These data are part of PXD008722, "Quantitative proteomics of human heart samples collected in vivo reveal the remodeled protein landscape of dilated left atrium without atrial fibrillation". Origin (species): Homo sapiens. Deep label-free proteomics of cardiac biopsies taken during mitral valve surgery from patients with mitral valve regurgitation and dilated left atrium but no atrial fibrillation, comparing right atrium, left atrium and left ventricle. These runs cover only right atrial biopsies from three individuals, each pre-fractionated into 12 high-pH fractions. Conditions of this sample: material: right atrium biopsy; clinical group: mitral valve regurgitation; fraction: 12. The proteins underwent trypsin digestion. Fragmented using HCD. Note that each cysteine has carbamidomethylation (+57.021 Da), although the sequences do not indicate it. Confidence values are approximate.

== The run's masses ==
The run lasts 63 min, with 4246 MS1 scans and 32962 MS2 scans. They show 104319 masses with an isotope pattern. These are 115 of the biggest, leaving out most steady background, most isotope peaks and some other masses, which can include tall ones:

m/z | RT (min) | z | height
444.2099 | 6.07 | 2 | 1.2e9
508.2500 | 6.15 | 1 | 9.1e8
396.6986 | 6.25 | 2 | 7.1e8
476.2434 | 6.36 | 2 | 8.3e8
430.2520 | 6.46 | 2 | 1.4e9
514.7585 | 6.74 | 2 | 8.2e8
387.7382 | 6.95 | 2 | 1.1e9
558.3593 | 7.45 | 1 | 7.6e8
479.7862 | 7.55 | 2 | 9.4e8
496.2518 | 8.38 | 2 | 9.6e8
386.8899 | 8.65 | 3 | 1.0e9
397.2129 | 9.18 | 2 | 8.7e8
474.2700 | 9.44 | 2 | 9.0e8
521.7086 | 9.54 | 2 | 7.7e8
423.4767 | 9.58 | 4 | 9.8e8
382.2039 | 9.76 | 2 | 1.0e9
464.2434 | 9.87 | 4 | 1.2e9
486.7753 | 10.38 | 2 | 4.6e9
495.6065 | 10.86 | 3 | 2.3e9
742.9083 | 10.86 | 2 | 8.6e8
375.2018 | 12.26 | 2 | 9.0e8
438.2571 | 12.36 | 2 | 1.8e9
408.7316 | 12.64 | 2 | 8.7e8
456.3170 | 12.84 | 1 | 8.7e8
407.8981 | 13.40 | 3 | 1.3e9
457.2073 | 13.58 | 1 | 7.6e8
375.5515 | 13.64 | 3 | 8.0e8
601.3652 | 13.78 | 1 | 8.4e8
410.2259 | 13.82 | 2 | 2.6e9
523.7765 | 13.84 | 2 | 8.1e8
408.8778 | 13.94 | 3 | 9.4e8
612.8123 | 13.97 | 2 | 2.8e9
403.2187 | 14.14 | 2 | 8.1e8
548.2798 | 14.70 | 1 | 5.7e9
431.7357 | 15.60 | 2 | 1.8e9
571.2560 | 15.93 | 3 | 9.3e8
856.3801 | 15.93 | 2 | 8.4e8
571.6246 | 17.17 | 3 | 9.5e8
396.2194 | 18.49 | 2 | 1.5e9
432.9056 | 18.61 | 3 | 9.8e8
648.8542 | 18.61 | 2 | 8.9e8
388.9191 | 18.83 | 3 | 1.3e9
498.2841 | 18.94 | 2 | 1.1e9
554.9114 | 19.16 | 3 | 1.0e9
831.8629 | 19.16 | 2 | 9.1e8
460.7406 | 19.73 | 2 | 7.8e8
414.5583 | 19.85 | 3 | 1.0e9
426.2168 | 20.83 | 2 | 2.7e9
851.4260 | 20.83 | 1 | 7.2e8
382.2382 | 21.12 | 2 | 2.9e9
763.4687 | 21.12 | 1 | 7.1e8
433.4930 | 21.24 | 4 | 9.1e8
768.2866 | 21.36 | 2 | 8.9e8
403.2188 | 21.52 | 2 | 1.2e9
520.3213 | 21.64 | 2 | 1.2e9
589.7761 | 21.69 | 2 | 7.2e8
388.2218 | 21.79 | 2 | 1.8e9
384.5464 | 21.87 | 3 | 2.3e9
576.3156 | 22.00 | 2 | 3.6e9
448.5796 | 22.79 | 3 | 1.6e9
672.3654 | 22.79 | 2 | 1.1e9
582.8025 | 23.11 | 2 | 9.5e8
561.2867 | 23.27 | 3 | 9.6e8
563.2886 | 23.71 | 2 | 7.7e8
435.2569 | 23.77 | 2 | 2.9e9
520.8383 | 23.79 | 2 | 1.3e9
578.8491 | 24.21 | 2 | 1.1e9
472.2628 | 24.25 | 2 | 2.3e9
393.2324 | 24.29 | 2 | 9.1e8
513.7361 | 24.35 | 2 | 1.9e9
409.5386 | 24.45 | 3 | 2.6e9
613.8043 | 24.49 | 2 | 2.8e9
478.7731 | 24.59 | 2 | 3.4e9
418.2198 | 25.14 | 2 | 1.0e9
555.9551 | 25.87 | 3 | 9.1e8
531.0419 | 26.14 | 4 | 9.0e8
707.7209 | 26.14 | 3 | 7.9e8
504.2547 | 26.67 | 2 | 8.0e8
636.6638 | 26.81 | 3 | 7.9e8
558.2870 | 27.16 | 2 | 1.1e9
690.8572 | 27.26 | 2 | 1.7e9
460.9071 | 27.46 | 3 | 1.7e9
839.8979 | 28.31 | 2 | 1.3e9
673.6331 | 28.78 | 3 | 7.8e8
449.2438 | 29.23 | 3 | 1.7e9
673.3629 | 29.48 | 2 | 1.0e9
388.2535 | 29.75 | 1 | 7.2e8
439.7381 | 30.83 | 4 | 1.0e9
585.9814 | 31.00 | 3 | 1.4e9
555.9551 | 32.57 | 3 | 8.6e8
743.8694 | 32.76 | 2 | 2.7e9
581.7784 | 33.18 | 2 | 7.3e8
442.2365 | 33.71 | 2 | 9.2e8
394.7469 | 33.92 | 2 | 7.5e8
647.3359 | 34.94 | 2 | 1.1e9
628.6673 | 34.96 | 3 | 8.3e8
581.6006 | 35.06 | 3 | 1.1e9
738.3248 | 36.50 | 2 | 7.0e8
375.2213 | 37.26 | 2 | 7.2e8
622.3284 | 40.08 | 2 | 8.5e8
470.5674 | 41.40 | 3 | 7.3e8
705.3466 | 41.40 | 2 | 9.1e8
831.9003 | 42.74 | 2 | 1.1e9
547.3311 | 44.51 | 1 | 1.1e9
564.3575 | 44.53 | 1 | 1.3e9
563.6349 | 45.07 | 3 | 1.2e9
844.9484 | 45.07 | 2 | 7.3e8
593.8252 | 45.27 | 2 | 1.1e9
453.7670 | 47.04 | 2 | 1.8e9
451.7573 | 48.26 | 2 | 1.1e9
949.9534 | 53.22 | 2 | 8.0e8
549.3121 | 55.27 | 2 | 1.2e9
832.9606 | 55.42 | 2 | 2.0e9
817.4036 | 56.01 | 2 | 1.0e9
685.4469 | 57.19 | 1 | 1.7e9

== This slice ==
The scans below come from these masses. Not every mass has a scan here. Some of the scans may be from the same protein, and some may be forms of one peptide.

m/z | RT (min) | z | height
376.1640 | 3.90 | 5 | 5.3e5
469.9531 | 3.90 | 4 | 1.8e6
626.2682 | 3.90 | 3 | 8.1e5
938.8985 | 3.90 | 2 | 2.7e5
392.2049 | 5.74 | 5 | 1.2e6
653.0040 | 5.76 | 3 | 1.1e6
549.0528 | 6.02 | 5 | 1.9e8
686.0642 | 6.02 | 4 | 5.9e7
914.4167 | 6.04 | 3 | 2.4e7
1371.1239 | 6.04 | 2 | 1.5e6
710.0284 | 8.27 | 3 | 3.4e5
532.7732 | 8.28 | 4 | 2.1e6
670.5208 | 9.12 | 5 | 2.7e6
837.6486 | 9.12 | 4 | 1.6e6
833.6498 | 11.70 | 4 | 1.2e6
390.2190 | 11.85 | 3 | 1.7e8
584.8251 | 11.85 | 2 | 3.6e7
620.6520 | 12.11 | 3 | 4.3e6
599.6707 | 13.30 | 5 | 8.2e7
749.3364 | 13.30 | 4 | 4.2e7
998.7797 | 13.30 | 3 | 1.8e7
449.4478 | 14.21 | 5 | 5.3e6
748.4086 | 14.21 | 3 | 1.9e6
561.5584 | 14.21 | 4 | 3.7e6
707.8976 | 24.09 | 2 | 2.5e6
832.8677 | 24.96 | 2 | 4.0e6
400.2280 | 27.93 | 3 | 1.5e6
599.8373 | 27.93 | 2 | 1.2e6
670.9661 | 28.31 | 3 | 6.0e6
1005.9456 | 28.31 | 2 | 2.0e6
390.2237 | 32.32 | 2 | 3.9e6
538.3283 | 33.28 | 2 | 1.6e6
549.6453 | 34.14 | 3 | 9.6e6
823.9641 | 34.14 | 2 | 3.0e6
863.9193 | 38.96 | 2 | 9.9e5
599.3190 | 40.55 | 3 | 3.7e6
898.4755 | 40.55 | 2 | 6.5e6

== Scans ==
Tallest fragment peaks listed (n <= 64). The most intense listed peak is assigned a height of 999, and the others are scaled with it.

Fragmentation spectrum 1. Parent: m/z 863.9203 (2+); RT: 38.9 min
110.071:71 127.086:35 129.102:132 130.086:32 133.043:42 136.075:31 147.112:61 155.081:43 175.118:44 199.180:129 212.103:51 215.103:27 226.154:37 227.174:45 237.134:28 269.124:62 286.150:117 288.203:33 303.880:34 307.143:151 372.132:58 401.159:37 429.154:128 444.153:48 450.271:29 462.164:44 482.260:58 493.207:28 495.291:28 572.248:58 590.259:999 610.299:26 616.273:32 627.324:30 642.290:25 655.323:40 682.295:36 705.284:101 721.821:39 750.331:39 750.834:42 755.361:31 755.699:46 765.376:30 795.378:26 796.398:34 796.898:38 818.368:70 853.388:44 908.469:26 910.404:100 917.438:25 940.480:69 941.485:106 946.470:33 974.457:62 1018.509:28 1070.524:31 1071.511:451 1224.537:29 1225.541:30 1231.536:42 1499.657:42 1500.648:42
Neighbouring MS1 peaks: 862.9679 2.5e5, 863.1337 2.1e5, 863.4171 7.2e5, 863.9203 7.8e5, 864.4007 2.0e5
Matched peaks: nothing assigned
Sequence: unidentified

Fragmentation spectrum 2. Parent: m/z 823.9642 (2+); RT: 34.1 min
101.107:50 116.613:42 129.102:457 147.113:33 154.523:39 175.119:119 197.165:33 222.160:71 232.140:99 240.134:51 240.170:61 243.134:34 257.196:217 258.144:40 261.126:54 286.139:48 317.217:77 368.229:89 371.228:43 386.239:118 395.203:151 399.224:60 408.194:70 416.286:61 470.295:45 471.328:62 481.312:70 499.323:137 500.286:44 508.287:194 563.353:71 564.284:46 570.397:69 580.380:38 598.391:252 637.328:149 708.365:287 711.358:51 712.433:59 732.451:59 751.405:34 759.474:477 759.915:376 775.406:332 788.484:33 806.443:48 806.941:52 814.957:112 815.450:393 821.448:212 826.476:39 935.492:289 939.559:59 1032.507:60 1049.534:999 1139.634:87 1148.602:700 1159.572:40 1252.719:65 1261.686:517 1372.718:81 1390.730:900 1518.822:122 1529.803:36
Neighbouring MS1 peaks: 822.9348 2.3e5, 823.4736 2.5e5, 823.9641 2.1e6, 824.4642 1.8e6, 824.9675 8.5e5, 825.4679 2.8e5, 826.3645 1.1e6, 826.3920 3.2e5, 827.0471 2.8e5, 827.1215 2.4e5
Matched peaks:
1049.534  y9
1390.730  y12
1148.602  y10
1261.686  y11
815.450  parent-NH3^2+
759.915  y13^2+
935.492  y8
708.365  y6
598.391  b5
257.196  b2
821.448  y7
508.287  y4
395.203  y3
637.328  y5
499.323  b4
1518.822  y13
175.119  y1
386.239  b3
814.957  parent-H2O^2+
232.140  y2
368.229  b3-H2O
1139.634  b10
1372.718  y12-H2O
481.312  b4-H2O
570.397  a5
1252.719  b11
471.328  a4
240.170  b2-NH3
1032.507  y9-NH3
939.559  b8
712.433  b6
240.134  KE-H2O internal
101.107  a1
470.295  KELV internal
371.228  KEL internal
258.144  KE internal
826.476  b7
580.380  b5-H2O
751.405  y13-NH3^2+
243.134  EL internal
Sequence: KKELVNNLAEIYGR [0.99]

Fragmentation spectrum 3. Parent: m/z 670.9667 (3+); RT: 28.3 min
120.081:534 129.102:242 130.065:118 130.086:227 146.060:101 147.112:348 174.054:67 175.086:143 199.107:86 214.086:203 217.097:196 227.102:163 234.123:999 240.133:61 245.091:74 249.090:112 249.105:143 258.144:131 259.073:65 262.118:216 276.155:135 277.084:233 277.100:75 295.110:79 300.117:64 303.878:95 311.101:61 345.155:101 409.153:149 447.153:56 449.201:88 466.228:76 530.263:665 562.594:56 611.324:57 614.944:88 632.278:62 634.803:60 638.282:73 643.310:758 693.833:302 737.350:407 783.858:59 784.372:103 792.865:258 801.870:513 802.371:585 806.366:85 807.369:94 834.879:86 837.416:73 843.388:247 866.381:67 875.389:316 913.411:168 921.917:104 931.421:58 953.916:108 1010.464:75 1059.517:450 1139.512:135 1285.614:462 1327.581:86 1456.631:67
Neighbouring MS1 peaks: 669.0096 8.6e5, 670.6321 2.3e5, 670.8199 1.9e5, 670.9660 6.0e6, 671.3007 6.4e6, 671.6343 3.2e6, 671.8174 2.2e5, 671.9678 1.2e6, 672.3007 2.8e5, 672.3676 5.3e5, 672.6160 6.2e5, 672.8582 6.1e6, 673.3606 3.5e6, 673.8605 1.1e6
Matched peaks:
234.123  a2
643.310  y10^2+
530.263  y8^2+
802.371  y13^2+ isotope
120.081  Imm-F
801.870  y13^2+
1285.614  y10
1059.517  y8
737.350  y12^2+
147.112  y1
875.389  y14^2+
693.833  y11^2+
792.865  y13-H2O^2+
843.388  y14-CH4SO^2+
129.102  y1-H2O
277.084  M[Oxidation]E internal
130.086  y1-NH3
262.118  b2
227.102  PE internal
409.153  b3
276.155  y2
258.144  y2-H2O
249.090  M[Oxidation]E-CO internal
784.372  PRPNEW[Trp->Kynurenin] internal
345.155  b3-CH4SO
449.201  y3-NH3
199.107  TP internal
806.366  y6
295.110  FM[Oxidation] internal
466.228  y3
245.091  b2-NH3
866.381  y14-H2O^2+
259.073  M[Oxidation]E-H2O internal
634.803  y10-NH3^2+
Sequence: NFM[Oxidation]ESTPEPRPNEW[Trp->Kynurenin]EK [0.90]

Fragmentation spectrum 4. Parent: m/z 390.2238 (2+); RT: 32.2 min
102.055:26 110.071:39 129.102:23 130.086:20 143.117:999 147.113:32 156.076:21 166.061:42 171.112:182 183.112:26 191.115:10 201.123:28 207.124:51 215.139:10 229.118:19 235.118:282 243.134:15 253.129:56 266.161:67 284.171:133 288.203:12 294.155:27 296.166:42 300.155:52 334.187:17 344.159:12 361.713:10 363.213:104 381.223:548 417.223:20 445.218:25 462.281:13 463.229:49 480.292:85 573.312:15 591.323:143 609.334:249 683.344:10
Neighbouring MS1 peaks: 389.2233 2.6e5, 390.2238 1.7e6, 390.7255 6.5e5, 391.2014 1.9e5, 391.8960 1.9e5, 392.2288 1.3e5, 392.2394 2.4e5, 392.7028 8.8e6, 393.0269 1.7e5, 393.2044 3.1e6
Matched peaks:
143.117  a2
381.223  y3
235.118  PH internal
609.334  y5
171.112  b2
591.323  y5-H2O
284.171  y2
363.213  y3-H2O
480.292  y4
266.161  y2-H2O
300.155  b3
207.124  PH-CO internal
463.229  EVPH internal
296.166  y5-H2O^2+
110.071  Imm-H
147.113  y1
201.123  EV-CO internal
102.055  Imm-E
129.102  y1-H2O
130.086  y1-NH3
229.118  EV internal
334.187  VPH internal
243.134  IE internal
462.281  y4-H2O
215.139  IE-CO internal
361.713  y6^2+
Sequence: GIEVPHK [0.40] / GIEPVHK [0.30]
The peaks leave doubt about the order of one residue pair.

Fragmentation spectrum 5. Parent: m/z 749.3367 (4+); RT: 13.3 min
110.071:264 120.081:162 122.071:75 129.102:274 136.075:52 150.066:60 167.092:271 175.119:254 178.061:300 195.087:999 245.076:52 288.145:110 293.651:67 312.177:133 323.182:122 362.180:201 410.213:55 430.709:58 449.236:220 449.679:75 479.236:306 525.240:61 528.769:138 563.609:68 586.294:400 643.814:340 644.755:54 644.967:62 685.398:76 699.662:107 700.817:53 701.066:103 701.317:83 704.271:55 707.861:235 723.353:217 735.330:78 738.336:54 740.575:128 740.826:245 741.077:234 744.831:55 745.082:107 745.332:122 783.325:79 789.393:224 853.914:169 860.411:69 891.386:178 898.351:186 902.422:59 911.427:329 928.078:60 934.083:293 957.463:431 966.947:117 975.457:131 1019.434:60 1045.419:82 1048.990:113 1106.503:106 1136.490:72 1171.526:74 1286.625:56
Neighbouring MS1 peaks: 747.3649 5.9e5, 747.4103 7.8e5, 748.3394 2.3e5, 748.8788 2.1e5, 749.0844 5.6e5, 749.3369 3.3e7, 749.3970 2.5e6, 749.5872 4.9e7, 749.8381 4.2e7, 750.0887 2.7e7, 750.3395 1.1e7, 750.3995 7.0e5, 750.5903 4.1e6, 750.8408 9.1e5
Matched peaks:
195.087  b2
957.463  y7
586.294  y4
643.814  y10^2+
911.427  y14^2+
479.236  y7^2+
934.083  y22^3+
167.092  a2
110.071  Imm-H
175.119  y1
707.861  y11^2+
789.393  y12^2+
449.236  y3
723.353  y5
362.180  y5^2+
898.351  b8
891.386  y21^3+
853.914  y13^2+
120.081  Imm-F
528.769  y8^2+
312.177  y2
975.457  y15^2+
745.332  parent-NH3^4+ isotope
323.182  b3
966.947  y15-NH3^2+
1048.990  y16^2+
699.662  y16^3+
745.082  parent-NH3^4+
1106.503  y17^2+
701.066  y22^4+ isotope
701.317  y22^4+ 2nd isotope
1045.419  b9
783.325  b7
449.679  b8^2+
1136.490  b19^2+
860.411  y6
293.651  y4^2+
525.240  b5
1019.434  b17^2+
902.422  y14-H2O^2+
430.709  y6^2+
1286.625  y10
744.831  parent-H2O^4+
410.213  b4
644.755  b11^2+
700.817  y22^4+
136.075  Imm-Y
245.076  DE internal
Sequence: GHKSDEEDFQDEYKTEVPHHHHHR [0.99]

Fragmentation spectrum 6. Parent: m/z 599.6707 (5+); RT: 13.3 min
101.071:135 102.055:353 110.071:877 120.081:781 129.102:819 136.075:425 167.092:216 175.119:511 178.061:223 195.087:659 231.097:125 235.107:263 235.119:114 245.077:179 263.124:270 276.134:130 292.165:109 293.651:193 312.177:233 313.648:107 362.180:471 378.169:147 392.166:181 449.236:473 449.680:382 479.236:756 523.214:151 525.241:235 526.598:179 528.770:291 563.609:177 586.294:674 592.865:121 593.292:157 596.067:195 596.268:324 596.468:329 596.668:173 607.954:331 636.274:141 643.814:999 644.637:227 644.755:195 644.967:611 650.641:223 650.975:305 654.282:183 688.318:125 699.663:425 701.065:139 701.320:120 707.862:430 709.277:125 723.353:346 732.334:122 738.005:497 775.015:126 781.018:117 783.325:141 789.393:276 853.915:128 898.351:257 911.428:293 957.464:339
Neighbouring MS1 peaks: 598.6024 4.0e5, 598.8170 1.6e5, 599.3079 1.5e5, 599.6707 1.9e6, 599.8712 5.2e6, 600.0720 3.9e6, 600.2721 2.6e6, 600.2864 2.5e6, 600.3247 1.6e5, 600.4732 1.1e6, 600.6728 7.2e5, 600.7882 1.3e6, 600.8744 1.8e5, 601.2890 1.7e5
Same neutral mass as scan 5, in a different charge state and at about the same time. Recurring here: scan 5's y7^2+, y8^2+, y10^2+, y11^2+, y12^2+, y13^2+, y14^2+ and y16^3+.
Matched peaks:
643.814  y10^2+
110.071  Imm-H
120.081  Imm-F
479.236  y7^2+
586.294  y4
195.087  b2
175.119  y1
738.005  y17^3+
449.236  y3
362.180  y5^2+
707.862  y11^2+
136.075  Imm-Y
699.663  y16^3+
449.680  b8^2+
102.055  Imm-E
723.353  y5
957.464  y7
607.954  y14^3+
596.468  parent-NH3^5+ isotope
596.268  parent-NH3^5+
650.975  y15^3+ isotope
911.428  y14^2+
528.770  y8^2+
789.393  y12^2+
263.124  b5^2+
898.351  b8
525.241  b5
312.177  y2
650.641  y15^3+
167.092  a2
596.067  parent-H2O^5+
644.755  b11^2+
293.651  y4^2+
654.282  b6
392.166  b7^2+
245.077  DE internal
526.598  y12^3+
596.668  parent-NH3^5+ 2nd isotope
593.292  y9^2+
523.214  b9^2+
636.274  b6-H2O
783.325  b7
101.071  Imm-Q
276.134  FQ internal
853.915  y13^2+
709.277  b12^2+
231.097  TE internal
781.018  y18^3+
235.119  PH internal
292.165  YK internal
Sequence: GHKSDEEDFQDEYKTEVPHHHHHR [0.99]

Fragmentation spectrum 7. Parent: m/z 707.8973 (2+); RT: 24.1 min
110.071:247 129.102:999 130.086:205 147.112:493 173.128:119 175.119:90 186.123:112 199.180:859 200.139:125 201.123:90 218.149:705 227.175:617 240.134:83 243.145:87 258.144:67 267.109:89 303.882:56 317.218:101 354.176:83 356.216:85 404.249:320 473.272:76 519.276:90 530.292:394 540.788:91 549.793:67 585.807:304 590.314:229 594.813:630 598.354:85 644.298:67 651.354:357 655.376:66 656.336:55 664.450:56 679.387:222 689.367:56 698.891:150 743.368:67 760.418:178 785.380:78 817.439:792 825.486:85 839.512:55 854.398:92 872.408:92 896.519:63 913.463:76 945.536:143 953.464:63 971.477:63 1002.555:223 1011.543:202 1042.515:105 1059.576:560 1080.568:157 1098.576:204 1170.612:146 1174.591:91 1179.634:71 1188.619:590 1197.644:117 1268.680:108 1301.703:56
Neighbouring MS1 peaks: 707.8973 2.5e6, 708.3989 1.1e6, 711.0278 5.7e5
Matched peaks:
129.102  y1-H2O
199.180  a2
817.439  y9
218.149  y2
594.813  y13^2+
227.175  b2
1188.619  y13
1059.576  y12
147.112  y1
530.292  y12^2+
651.354  y14^2+
404.249  y4
585.807  y13-H2O^2+
590.314  y6
1002.555  y11
130.086  y1-NH3
1098.576  b12
1011.543  b11
760.418  y8
1080.568  b12-H2O
698.891  parent-H2O^2+
1170.612  y13-H2O
945.536  y10
200.139  y2-H2O
1197.644  b13
186.123  GK internal
1268.680  b14
317.218  y3
540.788  b12-H2O^2+
201.123  y2-NH3
519.276  y5
243.145  GGK internal
598.354  b6
825.486  b9
356.216  b3
240.134  SVA-H2O internal
473.272  y10^2+
1179.634  b13-H2O
258.144  SVA internal
549.793  b12^2+
655.376  b7
896.519  b10
1301.703  y14
Sequence: LLEGGKGGIADSVAK [0.99]

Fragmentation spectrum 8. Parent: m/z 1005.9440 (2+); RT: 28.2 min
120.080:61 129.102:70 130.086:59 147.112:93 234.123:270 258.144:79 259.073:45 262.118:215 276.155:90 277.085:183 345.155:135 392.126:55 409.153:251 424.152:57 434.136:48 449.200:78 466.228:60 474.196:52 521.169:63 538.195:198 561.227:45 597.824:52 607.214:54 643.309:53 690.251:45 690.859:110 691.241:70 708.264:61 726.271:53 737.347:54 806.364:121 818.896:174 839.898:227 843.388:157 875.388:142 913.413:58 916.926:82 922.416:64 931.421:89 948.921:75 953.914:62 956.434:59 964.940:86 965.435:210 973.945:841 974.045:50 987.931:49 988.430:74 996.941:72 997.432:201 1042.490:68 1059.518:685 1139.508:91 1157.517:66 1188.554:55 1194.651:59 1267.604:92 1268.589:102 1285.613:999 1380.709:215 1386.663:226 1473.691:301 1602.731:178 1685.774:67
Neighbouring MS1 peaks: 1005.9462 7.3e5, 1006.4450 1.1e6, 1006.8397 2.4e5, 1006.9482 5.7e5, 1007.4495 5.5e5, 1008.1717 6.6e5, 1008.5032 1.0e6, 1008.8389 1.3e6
Same neutral mass as scan 3, at another charge and at about the same time. The peaks in common include that scan's y2, y3, y6, y8, y10, y10^2+, y12^2+ and y14^2+.
Matched peaks:
1285.613  y10
973.945  parent-CH4SO^2+
1059.518  y8
1473.691  y12
234.123  a2
409.153  b3
1386.663  y11
262.118  b2
997.432  parent-NH3^2+
538.195  b4
277.085  M[Oxidation]E internal
1602.731  y13
843.388  y14-CH4SO^2+
875.388  y14^2+
345.155  b3-CH4SO
806.364  y6
1268.589  y10-NH3
147.112  y1
1267.604  y10-H2O
276.155  y2
916.926  y15-CH4SO^2+
258.144  y2-H2O
449.200  y3-NH3
948.921  y15^2+
996.941  parent-H2O^2+
129.102  y1-H2O
1042.490  y8-NH3
1685.774  y14-CH4SO
521.169  b4-NH3
708.264  b6-H2O
120.080  Imm-F
466.228  y3
130.086  y1-NH3
424.152  FM[Oxidation]E internal
392.126  b3-NH3
1188.554  y9
607.214  b5-H2O
737.347  y12^2+
726.271  b6
643.309  y10^2+
474.196  b4-CH4SO
259.073  M[Oxidation]E-H2O internal
561.227  b5-CH4SO
Sequence: NFM[Oxidation]ESTPEPRPNEW[Trp->Kynurenin]EK [0.90]

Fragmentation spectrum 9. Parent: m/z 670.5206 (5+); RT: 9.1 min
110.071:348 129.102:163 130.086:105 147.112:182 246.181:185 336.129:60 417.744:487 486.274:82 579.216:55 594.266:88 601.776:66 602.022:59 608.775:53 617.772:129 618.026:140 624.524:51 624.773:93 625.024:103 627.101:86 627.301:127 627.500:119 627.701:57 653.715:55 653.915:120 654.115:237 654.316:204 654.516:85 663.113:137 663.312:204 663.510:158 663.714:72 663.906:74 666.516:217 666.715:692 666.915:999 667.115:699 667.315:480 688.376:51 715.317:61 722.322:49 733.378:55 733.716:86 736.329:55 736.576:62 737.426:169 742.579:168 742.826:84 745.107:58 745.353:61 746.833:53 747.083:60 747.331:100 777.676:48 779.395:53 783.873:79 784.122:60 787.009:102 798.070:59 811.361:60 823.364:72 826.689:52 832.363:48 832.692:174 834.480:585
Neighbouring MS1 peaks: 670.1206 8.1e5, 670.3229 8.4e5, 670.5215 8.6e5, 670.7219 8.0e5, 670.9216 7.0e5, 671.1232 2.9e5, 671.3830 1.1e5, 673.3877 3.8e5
Matched peaks:
666.915  parent-NH3^5+ isotope
667.115  parent-NH3^5+ 2nd isotope
666.715  parent-NH3^5+
834.480  y8
417.744  y8^2+
667.315  parent-NH3^5+ 3rd isotope
110.071  Imm-H
666.516  parent-H2O^5+
246.181  y2
147.112  y1
737.426  y7
129.102  y1-H2O
627.301  y28^5+ isotope
627.500  y28^5+ 2nd isotope
130.086  y1-NH3
627.101  y28^5+
733.716  y20^3+ isotope
486.274  y9^2+
336.129  b3-NH3
798.070  y22^3+
627.701  y28^5+ 3rd isotope
579.216  b5-NH3
733.378  y20^3+
Sequence: QSHQDEETGHGQRGSIKEM[Oxidation]SHHPPGHTVVK via the M+2 peak [0.55]

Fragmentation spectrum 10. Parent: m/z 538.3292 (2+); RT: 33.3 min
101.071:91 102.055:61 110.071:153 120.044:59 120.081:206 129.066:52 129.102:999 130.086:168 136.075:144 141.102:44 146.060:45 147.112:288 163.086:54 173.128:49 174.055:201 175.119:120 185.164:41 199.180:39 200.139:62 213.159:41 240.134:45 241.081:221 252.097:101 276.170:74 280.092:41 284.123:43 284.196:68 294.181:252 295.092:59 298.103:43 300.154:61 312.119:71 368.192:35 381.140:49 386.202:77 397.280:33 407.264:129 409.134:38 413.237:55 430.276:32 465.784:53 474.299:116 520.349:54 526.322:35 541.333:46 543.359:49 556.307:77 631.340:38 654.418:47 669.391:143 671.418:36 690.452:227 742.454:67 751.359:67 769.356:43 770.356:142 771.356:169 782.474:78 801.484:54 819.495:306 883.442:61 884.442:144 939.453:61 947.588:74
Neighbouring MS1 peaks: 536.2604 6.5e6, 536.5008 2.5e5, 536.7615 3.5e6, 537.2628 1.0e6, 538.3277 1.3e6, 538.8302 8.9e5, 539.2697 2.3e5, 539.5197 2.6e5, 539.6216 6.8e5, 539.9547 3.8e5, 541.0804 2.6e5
Matched peaks:
129.102  y1-H2O
819.495  y7
147.112  y1
294.181  y2
690.452  y6
120.081  Imm-F
130.086  y1-NH3
669.391  b7
407.264  y3
474.299  y8^2+
101.071  a2
782.474  b8
556.307  b6
386.202  b4
947.588  y8
276.170  y2-H2O
284.196  GII internal
300.154  EGI internal
102.055  Imm-E
413.237  EGII internal
801.484  y7-H2O
520.349  y4
465.784  y8-NH3^2+
129.066  b2
240.134  b3-NH3
368.192  b4-H2O
397.280  GIIL internal
Sequence: GAKEGIILFK [0.99]

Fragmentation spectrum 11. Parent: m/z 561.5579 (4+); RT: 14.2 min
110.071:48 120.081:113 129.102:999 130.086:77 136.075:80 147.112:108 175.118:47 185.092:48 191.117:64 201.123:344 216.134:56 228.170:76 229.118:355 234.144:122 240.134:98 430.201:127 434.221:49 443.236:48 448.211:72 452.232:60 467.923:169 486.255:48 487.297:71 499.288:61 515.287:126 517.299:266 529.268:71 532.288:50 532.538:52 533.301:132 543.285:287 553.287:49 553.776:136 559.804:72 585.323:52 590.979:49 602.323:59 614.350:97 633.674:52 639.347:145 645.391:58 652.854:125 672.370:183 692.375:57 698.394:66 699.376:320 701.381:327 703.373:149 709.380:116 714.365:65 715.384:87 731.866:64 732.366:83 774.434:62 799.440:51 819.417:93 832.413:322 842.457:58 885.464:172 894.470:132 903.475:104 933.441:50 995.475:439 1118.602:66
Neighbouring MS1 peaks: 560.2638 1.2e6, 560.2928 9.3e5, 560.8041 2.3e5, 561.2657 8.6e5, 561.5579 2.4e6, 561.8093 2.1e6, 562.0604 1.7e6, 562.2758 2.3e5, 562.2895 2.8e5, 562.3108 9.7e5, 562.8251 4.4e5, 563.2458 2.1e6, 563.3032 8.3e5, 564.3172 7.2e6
Matched peaks:
129.102  y1-H2O
229.118  b2
201.123  a2
701.381  y13^2+
517.299  y5
672.370  y18^3+
885.464  y8-H2O
467.923  y13^3+
639.347  y17^3+
894.470  y16^2+
652.854  y12^2+
234.144  y2
147.112  y1
903.475  y8
715.384  y19^3+
130.086  y1-NH3
228.170  VK internal
559.804  y10^2+
1118.602  y10
714.365  b6
774.434  y7
499.288  y5-H2O
645.391  y6
842.457  b7
692.375  y13-H2O^2+
216.134  y2-H2O
585.323  b5
443.236  y8-H2O^2+
486.255  EVKE internal
185.092  PS internal
Sequence: VEVKEEKPSVSKEEKPSVSK [0.99]

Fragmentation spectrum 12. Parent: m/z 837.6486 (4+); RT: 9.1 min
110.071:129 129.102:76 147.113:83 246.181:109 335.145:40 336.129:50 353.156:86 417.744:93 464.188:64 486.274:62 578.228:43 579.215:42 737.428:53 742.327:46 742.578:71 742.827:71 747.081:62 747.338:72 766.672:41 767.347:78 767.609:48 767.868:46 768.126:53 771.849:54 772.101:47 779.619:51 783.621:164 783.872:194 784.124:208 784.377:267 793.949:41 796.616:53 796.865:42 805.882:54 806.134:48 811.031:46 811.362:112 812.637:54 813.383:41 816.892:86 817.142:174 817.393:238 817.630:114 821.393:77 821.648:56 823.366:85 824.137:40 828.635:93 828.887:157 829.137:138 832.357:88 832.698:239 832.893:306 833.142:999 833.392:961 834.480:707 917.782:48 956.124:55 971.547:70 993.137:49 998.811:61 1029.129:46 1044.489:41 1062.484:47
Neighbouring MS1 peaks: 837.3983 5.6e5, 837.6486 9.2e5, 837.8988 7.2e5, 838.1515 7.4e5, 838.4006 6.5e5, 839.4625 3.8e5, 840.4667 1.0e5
Matched peaks:
833.142  parent-NH3^4+
833.392  parent-NH3^4+ isotope
834.480  y8
832.893  parent-H2O^4+
784.377  y28^4+ 3rd isotope
784.124  y28^4+ 2nd isotope
783.872  y28^4+ isotope
783.621  y28^4+
110.071  Imm-H
246.181  y2
417.744  y8^2+
353.156  b3
147.113  y1
821.393  parent-CH4SO^4+
129.102  y1-H2O
971.547  y9
464.188  b4-NH3
486.274  y9^2+
998.811  y27^3+
821.648  parent-CH4SO^4+ isotope
956.124  y26^3+
737.428  y7
336.129  b3-NH3
917.782  y25^3+
578.228  b5-H2O
579.215  b5-NH3
1044.489  y28^3+
335.145  b3-H2O
Sequence: QSHQDEETGHGQRGSIKEM[Oxidation]SHHPPGHTVVK via the M+1 peak [0.85]

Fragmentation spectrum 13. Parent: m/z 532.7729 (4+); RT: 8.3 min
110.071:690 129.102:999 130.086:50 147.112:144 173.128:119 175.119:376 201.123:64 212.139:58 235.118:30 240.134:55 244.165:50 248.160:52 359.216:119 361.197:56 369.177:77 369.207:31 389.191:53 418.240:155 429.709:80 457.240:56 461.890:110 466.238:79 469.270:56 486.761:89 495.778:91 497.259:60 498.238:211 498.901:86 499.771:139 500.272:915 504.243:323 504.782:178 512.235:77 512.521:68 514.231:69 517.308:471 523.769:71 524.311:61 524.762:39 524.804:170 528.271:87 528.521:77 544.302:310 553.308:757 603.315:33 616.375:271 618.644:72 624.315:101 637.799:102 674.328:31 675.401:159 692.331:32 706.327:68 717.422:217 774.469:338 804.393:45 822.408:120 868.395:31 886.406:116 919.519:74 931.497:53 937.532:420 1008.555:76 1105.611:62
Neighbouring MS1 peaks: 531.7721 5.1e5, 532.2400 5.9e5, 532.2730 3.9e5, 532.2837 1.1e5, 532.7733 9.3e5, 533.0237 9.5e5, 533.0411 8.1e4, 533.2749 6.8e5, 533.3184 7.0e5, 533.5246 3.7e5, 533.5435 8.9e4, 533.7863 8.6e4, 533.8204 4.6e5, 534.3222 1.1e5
Matched peaks:
553.308  y10^2+
110.071  Imm-H
517.308  y4
175.119  y1
544.302  y10-H2O^2+
616.375  y5
717.422  y6
504.782  y9^2+
418.240  y3
822.408  b8-CH4SO
173.128  SI-CO internal
359.216  y6^2+
886.406  b8
637.799  b12^2+
624.315  y16^3+
495.778  y9-H2O^2+
528.271  parent-H2O^4+
512.235  b9^2+
528.521  parent-H2O^4+ isotope
1008.555  y9
706.327  b13^2+
201.123  SI internal
1105.611  y10
240.134  b3-H2O
389.191  HPPG internal
868.395  b8-H2O
369.207  y10^3+
235.118  HP internal
Sequence: GSIKEM[Oxidation]SHHPPGHTVVKDR [0.99]

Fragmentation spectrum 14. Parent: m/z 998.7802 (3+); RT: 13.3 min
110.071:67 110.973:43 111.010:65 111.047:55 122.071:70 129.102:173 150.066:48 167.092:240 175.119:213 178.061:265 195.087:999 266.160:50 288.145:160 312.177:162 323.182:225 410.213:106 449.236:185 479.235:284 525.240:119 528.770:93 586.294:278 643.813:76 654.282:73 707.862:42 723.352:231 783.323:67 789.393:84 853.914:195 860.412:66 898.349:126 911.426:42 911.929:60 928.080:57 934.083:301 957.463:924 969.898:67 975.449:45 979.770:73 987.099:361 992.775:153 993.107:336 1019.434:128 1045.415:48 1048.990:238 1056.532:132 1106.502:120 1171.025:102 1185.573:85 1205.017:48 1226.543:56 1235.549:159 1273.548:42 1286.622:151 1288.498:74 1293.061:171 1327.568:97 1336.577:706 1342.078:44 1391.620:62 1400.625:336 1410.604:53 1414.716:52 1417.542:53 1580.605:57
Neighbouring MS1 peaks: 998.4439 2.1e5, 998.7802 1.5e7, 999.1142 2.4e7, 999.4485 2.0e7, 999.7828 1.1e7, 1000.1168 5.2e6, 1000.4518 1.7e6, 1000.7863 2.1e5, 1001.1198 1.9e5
Same neutral mass as scan 5, in a different charge state and at about the same time. Recurring here: scan 5's y11^2+, y12^2+, y13^2+, y14^2+, y15^2+, y16^2+, y17^2+ and y22^3+.
Matched peaks:
195.087  b2
957.463  y7
1336.577  y21^2+
993.107  parent-NH3^3+
1400.625  y22^2+
934.083  y22^3+
479.235  y7^2+
586.294  y4
167.092  a2
1048.990  y16^2+
723.352  y5
323.182  b3
175.119  y1
853.914  y13^2+
449.236  y3
1293.061  y20^2+
312.177  y2
1235.549  y19^2+
992.775  parent-H2O^3+
1286.622  y10
1056.532  y8
1019.434  b17^2+
898.349  b8
1106.502  y17^2+
525.240  b5
410.213  b4
1171.025  y18^2+
1327.568  y21-H2O^2+
528.770  y8^2+
1185.573  y9
789.393  y12^2+
643.813  y10^2+
1288.498  b11
979.770  y23^3+
654.282  b6
969.898  b16^2+
783.323  b7
110.071  Imm-H
860.412  y6
1391.620  y22-H2O^2+
911.929  y14^2+ isotope
1580.605  b13
1226.543  y19-H2O^2+
1417.542  b12
1410.604  b23^2+
1414.716  y11
266.160  HK internal
1205.017  b20^2+
1045.415  b9
975.449  y15^2+
1342.078  b22^2+
911.426  y14^2+
1273.548  b21^2+
707.862  y11^2+
Sequence: GHKSDEEDFQDEYKTEVPHHHHHR [0.99]

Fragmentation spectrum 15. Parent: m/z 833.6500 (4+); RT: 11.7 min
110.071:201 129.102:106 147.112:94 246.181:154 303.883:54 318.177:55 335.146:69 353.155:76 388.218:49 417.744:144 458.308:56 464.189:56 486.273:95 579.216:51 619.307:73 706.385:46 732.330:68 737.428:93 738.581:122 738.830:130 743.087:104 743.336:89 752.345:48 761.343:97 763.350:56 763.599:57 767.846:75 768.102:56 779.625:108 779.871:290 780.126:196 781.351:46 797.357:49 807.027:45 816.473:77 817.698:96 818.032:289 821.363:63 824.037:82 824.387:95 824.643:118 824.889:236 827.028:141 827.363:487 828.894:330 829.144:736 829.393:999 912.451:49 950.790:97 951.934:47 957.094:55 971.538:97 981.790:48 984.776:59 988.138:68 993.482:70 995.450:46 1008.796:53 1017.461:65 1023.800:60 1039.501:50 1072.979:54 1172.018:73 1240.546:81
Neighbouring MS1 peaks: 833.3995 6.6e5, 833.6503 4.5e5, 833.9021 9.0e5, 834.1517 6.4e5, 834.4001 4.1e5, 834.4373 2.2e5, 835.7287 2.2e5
Matched peaks:
829.393  parent-NH3^4+ isotope
829.144  parent-NH3^4+
828.894  parent-H2O^4+
779.871  y28^4+ isotope
110.071  Imm-H
780.126  y28^4+ 2nd isotope
246.181  y2
417.744  y8^2+
779.625  y28^4+
129.102  y1-H2O
971.538  y9
950.790  y26^3+
486.273  y9^2+
147.112  y1
737.428  y7
1240.546  b22-NH3^2+
816.473  y8-H2O
353.155  b3
1172.018  b21-NH3^2+
993.482  y27^3+
335.146  b3-H2O
464.189  b4-NH3
579.216  b5-NH3
912.451  y25^3+
Sequence: QSHQDEETGHGQRGSIKEMSHHPPGHTVVK via the M+1 peak [0.90]

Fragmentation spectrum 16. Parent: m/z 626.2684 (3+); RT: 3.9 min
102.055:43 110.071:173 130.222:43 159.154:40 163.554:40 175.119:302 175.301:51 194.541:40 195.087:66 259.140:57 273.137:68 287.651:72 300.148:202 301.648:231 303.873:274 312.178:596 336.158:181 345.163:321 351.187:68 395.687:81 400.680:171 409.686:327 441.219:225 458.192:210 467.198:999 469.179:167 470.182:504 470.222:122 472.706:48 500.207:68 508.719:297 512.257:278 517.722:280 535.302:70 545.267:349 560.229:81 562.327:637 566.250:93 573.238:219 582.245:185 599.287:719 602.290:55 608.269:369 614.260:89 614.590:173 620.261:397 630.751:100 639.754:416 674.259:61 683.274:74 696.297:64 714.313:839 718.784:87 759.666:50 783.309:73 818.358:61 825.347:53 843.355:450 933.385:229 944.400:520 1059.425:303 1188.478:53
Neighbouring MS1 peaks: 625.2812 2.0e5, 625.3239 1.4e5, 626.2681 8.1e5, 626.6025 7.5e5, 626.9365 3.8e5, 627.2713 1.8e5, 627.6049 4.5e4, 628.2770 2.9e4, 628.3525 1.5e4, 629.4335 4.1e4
Matched peaks:
467.198  b9^2+
714.313  y6
599.287  y5
312.178  y2
944.400  y8
843.355  y7
639.754  b12^2+
620.261  parent-H2O^3+
545.267  b5
409.686  b8^2+
345.163  b7^2+
1059.425  y9
175.119  y1
508.719  b10-H2O^2+
517.722  b10^2+
512.257  y4
301.648  b6^2+
933.385  b9
441.219  y3
573.238  b11-H2O^2+
458.192  b9-H2O^2+
300.148  y5^2+
582.245  b11^2+
336.158  b7-H2O^2+
110.071  Imm-H
400.680  b8-H2O^2+
630.751  b12-H2O^2+
718.784  b14^2+
683.274  b13^2+
783.309  b15^2+
273.137  b5^2+
351.187  b3
195.087  b2
696.297  y6-H2O
818.358  b8
674.259  b13-H2O^2+
602.290  b6
1188.478  y10
825.347  y7-H2O
472.706  y8^2+
102.055  Imm-E
Sequence: GHRGHGSEDTEDSAEHR [0.99]

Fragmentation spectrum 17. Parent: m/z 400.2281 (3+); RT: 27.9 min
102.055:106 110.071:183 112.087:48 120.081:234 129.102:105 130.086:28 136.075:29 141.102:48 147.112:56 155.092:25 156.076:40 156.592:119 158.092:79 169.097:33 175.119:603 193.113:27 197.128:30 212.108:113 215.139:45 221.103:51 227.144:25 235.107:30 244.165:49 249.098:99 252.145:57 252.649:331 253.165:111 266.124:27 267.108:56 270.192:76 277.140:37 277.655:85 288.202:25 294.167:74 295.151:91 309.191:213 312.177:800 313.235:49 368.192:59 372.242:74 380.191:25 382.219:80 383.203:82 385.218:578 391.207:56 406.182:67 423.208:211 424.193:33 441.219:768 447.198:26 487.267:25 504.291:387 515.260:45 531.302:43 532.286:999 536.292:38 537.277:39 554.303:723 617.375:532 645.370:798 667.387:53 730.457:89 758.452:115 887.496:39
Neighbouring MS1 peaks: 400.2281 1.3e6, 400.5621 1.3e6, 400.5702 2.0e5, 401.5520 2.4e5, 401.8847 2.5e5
Matched peaks:
532.286  b4
312.177  y2
645.370  b5
441.219  y3
554.303  y4
175.119  y1
385.218  b3
617.375  a5
504.291  a4
120.081  Imm-F
423.208  y3-H2O
110.071  Imm-H
156.592  y2^2+
758.452  b6
212.108  y3-H2O^2+
253.165  b2-NH3
102.055  Imm-E
249.098  EH-H2O internal
295.151  y2-NH3
730.457  a6
277.655  y4^2+
158.092  y1-NH3
270.192  b2
294.167  y2-H2O
368.192  b3-NH3
267.108  EH internal
667.387  y5
112.087  Imm-R-NH3
515.260  b4-NH3
887.496  b7
537.277  y4-NH3
536.292  y4-H2O
424.193  y3-NH3
193.113  b3^2+
380.191  LEH internal
Sequence: LRDFLLEHR [0.99]

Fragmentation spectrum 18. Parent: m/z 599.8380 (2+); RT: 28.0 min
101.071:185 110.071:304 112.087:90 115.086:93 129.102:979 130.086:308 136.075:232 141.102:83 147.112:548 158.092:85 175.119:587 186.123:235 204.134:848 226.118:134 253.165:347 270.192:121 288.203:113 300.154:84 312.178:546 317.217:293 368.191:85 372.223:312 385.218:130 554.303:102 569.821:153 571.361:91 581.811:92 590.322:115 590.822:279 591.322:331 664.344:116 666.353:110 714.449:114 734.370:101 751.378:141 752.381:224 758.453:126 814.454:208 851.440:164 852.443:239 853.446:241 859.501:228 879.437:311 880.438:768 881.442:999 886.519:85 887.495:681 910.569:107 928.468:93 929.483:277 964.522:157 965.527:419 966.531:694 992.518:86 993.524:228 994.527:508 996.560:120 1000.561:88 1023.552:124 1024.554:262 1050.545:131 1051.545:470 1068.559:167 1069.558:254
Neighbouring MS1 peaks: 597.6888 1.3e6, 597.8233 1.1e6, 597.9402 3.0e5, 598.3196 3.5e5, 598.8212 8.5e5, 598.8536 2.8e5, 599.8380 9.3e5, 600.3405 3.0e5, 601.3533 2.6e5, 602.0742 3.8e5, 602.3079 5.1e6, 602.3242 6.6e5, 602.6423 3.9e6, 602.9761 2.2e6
The same neutral mass as scan 17, in a different charge state and at about the same time. Shared peaks include that scan's b2, b3, b6, b7, y1, y2 and y4.
Matched peaks:
887.495  b7
175.119  y1
312.178  y2
253.165  b2-NH3
591.322  parent-NH3^2+
110.071  Imm-H
929.483  y7
1024.554  b8
859.501  a7
814.454  y6
1068.559  y8-NH3
385.218  b3
758.453  b6
270.192  b2
996.560  a8
554.303  y4
112.087  Imm-R-NH3
368.191  b3-NH3
158.092  y1-NH3
Sequence: LRDFLLEHR [0.99]

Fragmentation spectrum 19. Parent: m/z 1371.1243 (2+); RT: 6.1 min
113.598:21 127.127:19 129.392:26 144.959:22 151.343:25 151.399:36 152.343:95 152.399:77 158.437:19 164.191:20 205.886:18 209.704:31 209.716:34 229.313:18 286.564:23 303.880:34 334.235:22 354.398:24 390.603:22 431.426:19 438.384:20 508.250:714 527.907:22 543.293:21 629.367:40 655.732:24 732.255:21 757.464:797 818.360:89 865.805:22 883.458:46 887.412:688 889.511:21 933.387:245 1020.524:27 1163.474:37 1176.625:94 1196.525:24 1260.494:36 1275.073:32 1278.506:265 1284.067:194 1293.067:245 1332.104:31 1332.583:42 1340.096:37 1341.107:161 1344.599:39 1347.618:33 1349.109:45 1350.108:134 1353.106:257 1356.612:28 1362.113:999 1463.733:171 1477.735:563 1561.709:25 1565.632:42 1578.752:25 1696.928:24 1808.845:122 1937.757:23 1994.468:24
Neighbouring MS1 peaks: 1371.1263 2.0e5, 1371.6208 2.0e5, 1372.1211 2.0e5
Relative to scan 16, this peptide measures about 864.45 Da heavier. Recurring here: scan 16's b8 and b9. Moved by the same mass: scan 16's y2 to 1176.625 (y9 here), y5 to 1463.733 (y12 here), y6 to 1578.752 (y13 here), y8 to 1808.845 (y15 here).
Matched peaks:
1362.113  parent-H2O^2+
1278.506  b12
933.387  b9
1284.067  b23^2+
1463.733  y12
1808.845  y15
1176.625  y9
818.360  b8
883.458  y7
1565.632  b15
1163.474  b11
1260.494  b12-H2O
1275.073  b23-H2O^2+
1578.752  y13
1561.709  y13-NH3
Sequence: GHRGHGSEDTEDSAEHRHHLPSHR [0.90]

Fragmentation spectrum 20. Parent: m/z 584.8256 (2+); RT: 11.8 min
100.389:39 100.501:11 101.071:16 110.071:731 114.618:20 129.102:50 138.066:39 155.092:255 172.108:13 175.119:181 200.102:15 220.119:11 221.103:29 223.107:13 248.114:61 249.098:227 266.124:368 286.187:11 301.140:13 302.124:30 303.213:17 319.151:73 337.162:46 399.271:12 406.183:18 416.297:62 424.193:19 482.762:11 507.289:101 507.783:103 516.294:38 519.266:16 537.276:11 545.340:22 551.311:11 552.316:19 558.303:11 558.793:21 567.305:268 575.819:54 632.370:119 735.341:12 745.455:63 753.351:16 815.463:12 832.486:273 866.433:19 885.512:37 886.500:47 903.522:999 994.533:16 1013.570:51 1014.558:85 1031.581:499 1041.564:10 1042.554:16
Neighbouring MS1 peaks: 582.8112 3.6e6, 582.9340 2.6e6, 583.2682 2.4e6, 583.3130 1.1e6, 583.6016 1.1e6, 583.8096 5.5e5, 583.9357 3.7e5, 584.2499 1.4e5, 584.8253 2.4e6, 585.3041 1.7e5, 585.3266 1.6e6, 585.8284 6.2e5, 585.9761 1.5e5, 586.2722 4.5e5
Matched peaks:
903.522  y8
110.071  Imm-H
1031.581  y9
266.124  b2
832.486  y7
249.098  b2-NH3
175.119  y1
632.370  y5
507.783  y9-NH3^2+
507.289  y9-H2O^2+
1014.558  y9-NH3
319.151  b3-H2O
745.455  y6
416.297  y3
248.114  b2-H2O
575.819  parent-H2O^2+
1013.570  y9-H2O
886.500  y8-NH3
337.162  b3
516.294  y9^2+
885.512  y8-H2O
545.340  y4
866.433  b8
424.193  b4
406.183  b4-H2O
303.213  y2
753.351  b7
519.266  b5-H2O
101.071  Imm-Q
994.533  b9
200.102  QA internal
172.108  QA-CO internal
399.271  y3-NH3
815.463  y7-NH3
735.341  b7-H2O
537.276  b5
286.187  y2-NH3
Sequence: HQASISELKR [0.99]

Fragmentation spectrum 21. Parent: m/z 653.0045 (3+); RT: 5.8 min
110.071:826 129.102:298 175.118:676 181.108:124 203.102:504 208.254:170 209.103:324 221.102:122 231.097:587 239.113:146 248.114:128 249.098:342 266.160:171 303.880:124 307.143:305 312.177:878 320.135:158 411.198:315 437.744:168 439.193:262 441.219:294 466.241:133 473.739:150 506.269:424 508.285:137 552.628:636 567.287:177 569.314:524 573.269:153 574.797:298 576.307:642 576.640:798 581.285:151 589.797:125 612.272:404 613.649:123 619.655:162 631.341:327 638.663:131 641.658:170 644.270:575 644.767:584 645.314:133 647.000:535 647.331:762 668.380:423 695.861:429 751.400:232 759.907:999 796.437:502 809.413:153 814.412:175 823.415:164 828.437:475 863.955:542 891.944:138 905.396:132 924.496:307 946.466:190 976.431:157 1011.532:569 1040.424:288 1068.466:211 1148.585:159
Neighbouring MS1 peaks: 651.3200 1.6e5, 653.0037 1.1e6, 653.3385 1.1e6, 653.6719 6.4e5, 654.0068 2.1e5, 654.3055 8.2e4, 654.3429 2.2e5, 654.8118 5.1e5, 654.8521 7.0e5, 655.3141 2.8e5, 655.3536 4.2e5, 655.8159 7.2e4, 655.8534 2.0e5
Matched peaks:
759.907  y12^2+
312.177  y2
110.071  Imm-H
576.640  y14^3+ isotope
647.331  parent-NH3^3+
175.118  y1
576.307  y14^3+
552.628  y13^3+
231.097  b2
1011.532  y8
863.955  y14^2+
647.000  parent-H2O^3+
569.314  y4
203.102  a2
796.437  y6
828.437  y13^2+
695.861  y11^2+
506.269  y8^2+
668.380  y5
631.341  y10^2+
209.103  AH internal
411.198  a4
924.496  y7
574.797  y9^2+
441.219  y3
439.193  b4
751.400  y12-NH3^2+
946.466  b8
567.287  b5
814.412  b14-H2O^2+
266.160  HK internal
823.415  b14^2+
1148.585  y9
809.413  b7
581.285  b10^2+
473.739  b8^2+
891.944  b15^2+
508.285  HKEI internal
645.314  b11^2+
466.241  EAHK internal
181.108  AH-CO internal
Sequence: TEAHKEIHSQQVKEHR [0.99]

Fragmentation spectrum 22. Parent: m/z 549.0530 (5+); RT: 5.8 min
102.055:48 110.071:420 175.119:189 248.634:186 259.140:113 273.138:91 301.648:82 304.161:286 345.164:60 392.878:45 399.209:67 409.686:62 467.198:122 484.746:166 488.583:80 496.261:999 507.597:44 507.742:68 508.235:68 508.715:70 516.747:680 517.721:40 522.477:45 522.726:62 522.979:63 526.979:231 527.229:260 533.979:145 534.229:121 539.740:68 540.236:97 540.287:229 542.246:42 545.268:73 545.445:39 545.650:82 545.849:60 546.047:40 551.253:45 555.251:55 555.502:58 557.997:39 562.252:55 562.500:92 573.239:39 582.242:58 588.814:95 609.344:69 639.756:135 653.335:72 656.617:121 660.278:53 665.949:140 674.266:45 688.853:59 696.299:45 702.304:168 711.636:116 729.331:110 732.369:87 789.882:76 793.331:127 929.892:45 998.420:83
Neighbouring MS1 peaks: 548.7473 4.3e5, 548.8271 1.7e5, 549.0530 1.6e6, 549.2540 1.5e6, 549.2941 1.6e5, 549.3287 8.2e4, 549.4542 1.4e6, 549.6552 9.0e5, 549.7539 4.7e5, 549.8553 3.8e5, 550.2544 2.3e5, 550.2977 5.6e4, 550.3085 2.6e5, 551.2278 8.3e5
Compared with scan 16, the neutral mass is about 864.45 Da heavier. Shared peaks include that scan's b6^2+, b7^2+, b8^2+, b9^2+, b10^2+, b11^2+, b12^2+ and y1. Shifted by that mass, divided by the ion's charge: that scan's y5^2+ to 732.369 (y12^2+ here).
Matched peaks:
496.261  y4
110.071  Imm-H
175.119  y1
248.634  y4^2+
665.949  b18^3+
639.756  b12^2+
467.198  b9^2+
711.636  b19^3+
588.814  y9^2+
273.138  b5^2+
732.369  y12^2+
998.420  b18^2+
545.650  parent-NH3^5+
301.648  b6^2+
488.583  y12^3+
789.882  y13^2+
545.268  b5
653.335  y10^2+
508.715  b10-H2O^2+
609.344  y5
399.209  y3
409.686  b8^2+
545.849  parent-NH3^5+ isotope
345.164  b7^2+
688.853  y11^2+
582.242  b11^2+
102.055  Imm-E
929.892  b17^2+
392.878  y9^3+
674.266  b13-H2O^2+
546.047  parent-NH3^5+ 2nd isotope
517.721  b10^2+
545.445  parent-H2O^5+
573.239  b11-H2O^2+
Sequence: GHRGHGSEDTEDSAEHRHHLPSHR [0.99]

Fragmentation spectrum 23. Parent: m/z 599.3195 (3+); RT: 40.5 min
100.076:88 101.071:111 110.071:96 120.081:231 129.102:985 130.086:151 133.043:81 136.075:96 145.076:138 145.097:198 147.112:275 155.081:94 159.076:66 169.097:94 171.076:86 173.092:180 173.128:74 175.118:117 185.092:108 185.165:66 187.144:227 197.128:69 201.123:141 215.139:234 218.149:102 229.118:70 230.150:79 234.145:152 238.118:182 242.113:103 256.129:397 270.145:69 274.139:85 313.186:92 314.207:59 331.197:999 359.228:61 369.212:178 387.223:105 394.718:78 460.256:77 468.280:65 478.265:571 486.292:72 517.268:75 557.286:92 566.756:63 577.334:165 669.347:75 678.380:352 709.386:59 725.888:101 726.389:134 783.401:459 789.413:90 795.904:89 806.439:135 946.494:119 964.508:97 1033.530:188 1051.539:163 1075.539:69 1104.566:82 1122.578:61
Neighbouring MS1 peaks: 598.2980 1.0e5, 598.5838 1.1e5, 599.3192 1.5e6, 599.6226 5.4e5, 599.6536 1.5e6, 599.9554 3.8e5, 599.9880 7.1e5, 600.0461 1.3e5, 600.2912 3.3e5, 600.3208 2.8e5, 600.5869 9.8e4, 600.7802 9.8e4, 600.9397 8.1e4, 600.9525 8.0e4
Matched peaks:
331.197  y3
129.102  y1-H2O
478.265  y4
256.129  b3-H2O
678.380  y6
147.112  y1
215.139  TL internal
120.081  Imm-F
187.144  TL-CO internal
145.097  a2
1033.530  y10-H2O
173.092  b2
369.212  b4-H2O
577.334  y5
1051.539  y10
234.145  y2
130.086  y1-NH3
201.123  TV internal
806.439  y7
946.494  y9-H2O
101.071  Imm-Q
185.092  PS internal
387.223  b4
964.508  y9
155.081  b2-H2O
313.186  y3-H2O
789.413  y7-NH3
274.139  b3
1104.566  y11-H2O
394.718  y7-H2O^2+
460.256  y4-H2O
517.268  y10-H2O^2+
173.128  TV-CO internal
486.292  b5
197.128  TL-H2O internal
159.076  AS internal
468.280  b5-H2O
1122.578  y11
359.228  a4
314.207  TLV internal
Sequence: ATTLVSTASGTQTVFPSK [0.99]

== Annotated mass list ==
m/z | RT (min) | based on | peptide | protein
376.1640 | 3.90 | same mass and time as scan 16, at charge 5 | GHRGHGSEDTEDSAEHR | HRC
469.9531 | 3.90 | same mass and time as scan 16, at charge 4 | GHRGHGSEDTEDSAEHR | HRC
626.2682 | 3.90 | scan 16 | GHRGHGSEDTEDSAEHR | HRC
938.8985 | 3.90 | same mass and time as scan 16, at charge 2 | GHRGHGSEDTEDSAEHR | HRC
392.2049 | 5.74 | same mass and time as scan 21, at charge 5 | TEAHKEIHSQQVKEHR | STX18
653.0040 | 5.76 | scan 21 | TEAHKEIHSQQVKEHR | STX18
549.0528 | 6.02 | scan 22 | GHRGHGSEDTEDSAEHRHHLPSHR | HRC
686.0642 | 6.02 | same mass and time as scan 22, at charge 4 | GHRGHGSEDTEDSAEHRHHLPSHR | HRC
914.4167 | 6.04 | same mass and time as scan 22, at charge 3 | GHRGHGSEDTEDSAEHRHHLPSHR | HRC
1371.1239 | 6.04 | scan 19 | GHRGHGSEDTEDSAEHRHHLPSHR | HRC
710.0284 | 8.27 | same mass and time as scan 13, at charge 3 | GSIKEM[Oxidation]SHHPPGHTVVKDR | HRC
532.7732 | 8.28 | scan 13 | GSIKEM[Oxidation]SHHPPGHTVVKDR | HRC
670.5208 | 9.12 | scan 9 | QSHQDEETGHGQRGSIKEM[Oxidation]SHHPPGHTVVK via the M+2 peak (uncertain) | HRC, if the peptide is right
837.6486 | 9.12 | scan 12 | QSHQDEETGHGQRGSIKEM[Oxidation]SHHPPGHTVVK via the M+1 peak | HRC
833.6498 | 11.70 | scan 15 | QSHQDEETGHGQRGSIKEMSHHPPGHTVVK via the M+1 peak | HRC
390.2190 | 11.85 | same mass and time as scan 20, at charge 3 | HQASISELKR | EPB41L2
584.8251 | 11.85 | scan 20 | HQASISELKR | EPB41L2
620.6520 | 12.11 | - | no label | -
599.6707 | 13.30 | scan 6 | GHKSDEEDFQDEYKTEVPHHHHHR | HRC
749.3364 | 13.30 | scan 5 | GHKSDEEDFQDEYKTEVPHHHHHR | HRC
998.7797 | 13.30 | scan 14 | GHKSDEEDFQDEYKTEVPHHHHHR | HRC
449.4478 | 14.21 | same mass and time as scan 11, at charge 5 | VEVKEEKPSVSKEEKPSVSK | EPB41L2
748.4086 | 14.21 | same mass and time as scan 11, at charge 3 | VEVKEEKPSVSKEEKPSVSK | EPB41L2
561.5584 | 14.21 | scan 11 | VEVKEEKPSVSKEEKPSVSK | EPB41L2
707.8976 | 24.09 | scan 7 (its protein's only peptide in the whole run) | LLEGGKGGIADSVAK | RAB3GAP2 (rests on one peptide)
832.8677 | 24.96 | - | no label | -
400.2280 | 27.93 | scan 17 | LRDFLLEHR | STX18
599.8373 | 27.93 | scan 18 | LRDFLLEHR | STX18
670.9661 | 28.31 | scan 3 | NFM[Oxidation]ESTPEPRPNEW[Trp->Kynurenin]EK | EPB41L2
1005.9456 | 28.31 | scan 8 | NFM[Oxidation]ESTPEPRPNEW[Trp->Kynurenin]EK | EPB41L2
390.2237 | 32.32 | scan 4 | GIEVPHK (only a guess) | -
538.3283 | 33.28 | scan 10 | GAKEGIILFK | SSB
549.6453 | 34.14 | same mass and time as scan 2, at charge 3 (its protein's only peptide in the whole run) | KKELVNNLAEIYGR | EHD3 (rests on one peptide)
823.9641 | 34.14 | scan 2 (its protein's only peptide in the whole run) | KKELVNNLAEIYGR | EHD3 (rests on one peptide)
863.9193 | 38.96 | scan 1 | no label | -
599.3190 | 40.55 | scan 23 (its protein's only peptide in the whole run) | ATTLVSTASGTQTVFPSK | SH3RF2 (rests on one peptide)
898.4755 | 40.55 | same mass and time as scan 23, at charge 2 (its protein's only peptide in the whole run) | ATTLVSTASGTQTVFPSK | SH3RF2 (rests on one peptide)

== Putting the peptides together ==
- Scans 3, 8, 11 and 20: 3 peptides of Band 4.1-like protein 2 (EPB41L2, O43491). These scans cover residues 141-160 and 644-669 of its 1005 residues.
- Scans 5, 6, 12, 13, 14, 15, 16, 19 and 22: 5 peptides of Sarcoplasmic reticulum histidine-rich calcium-binding protein (HRC, P23327). These scans cover residues 133-156, 398-421 and 443-474 of its 699 residues. Scan 9 may belong here too.
- Scans 17, 18 and 21: 2 peptides of Syntaxin-18 (STX18, Q9P2W9). These scans cover residues 63-71 and 116-131 of its 335 residues.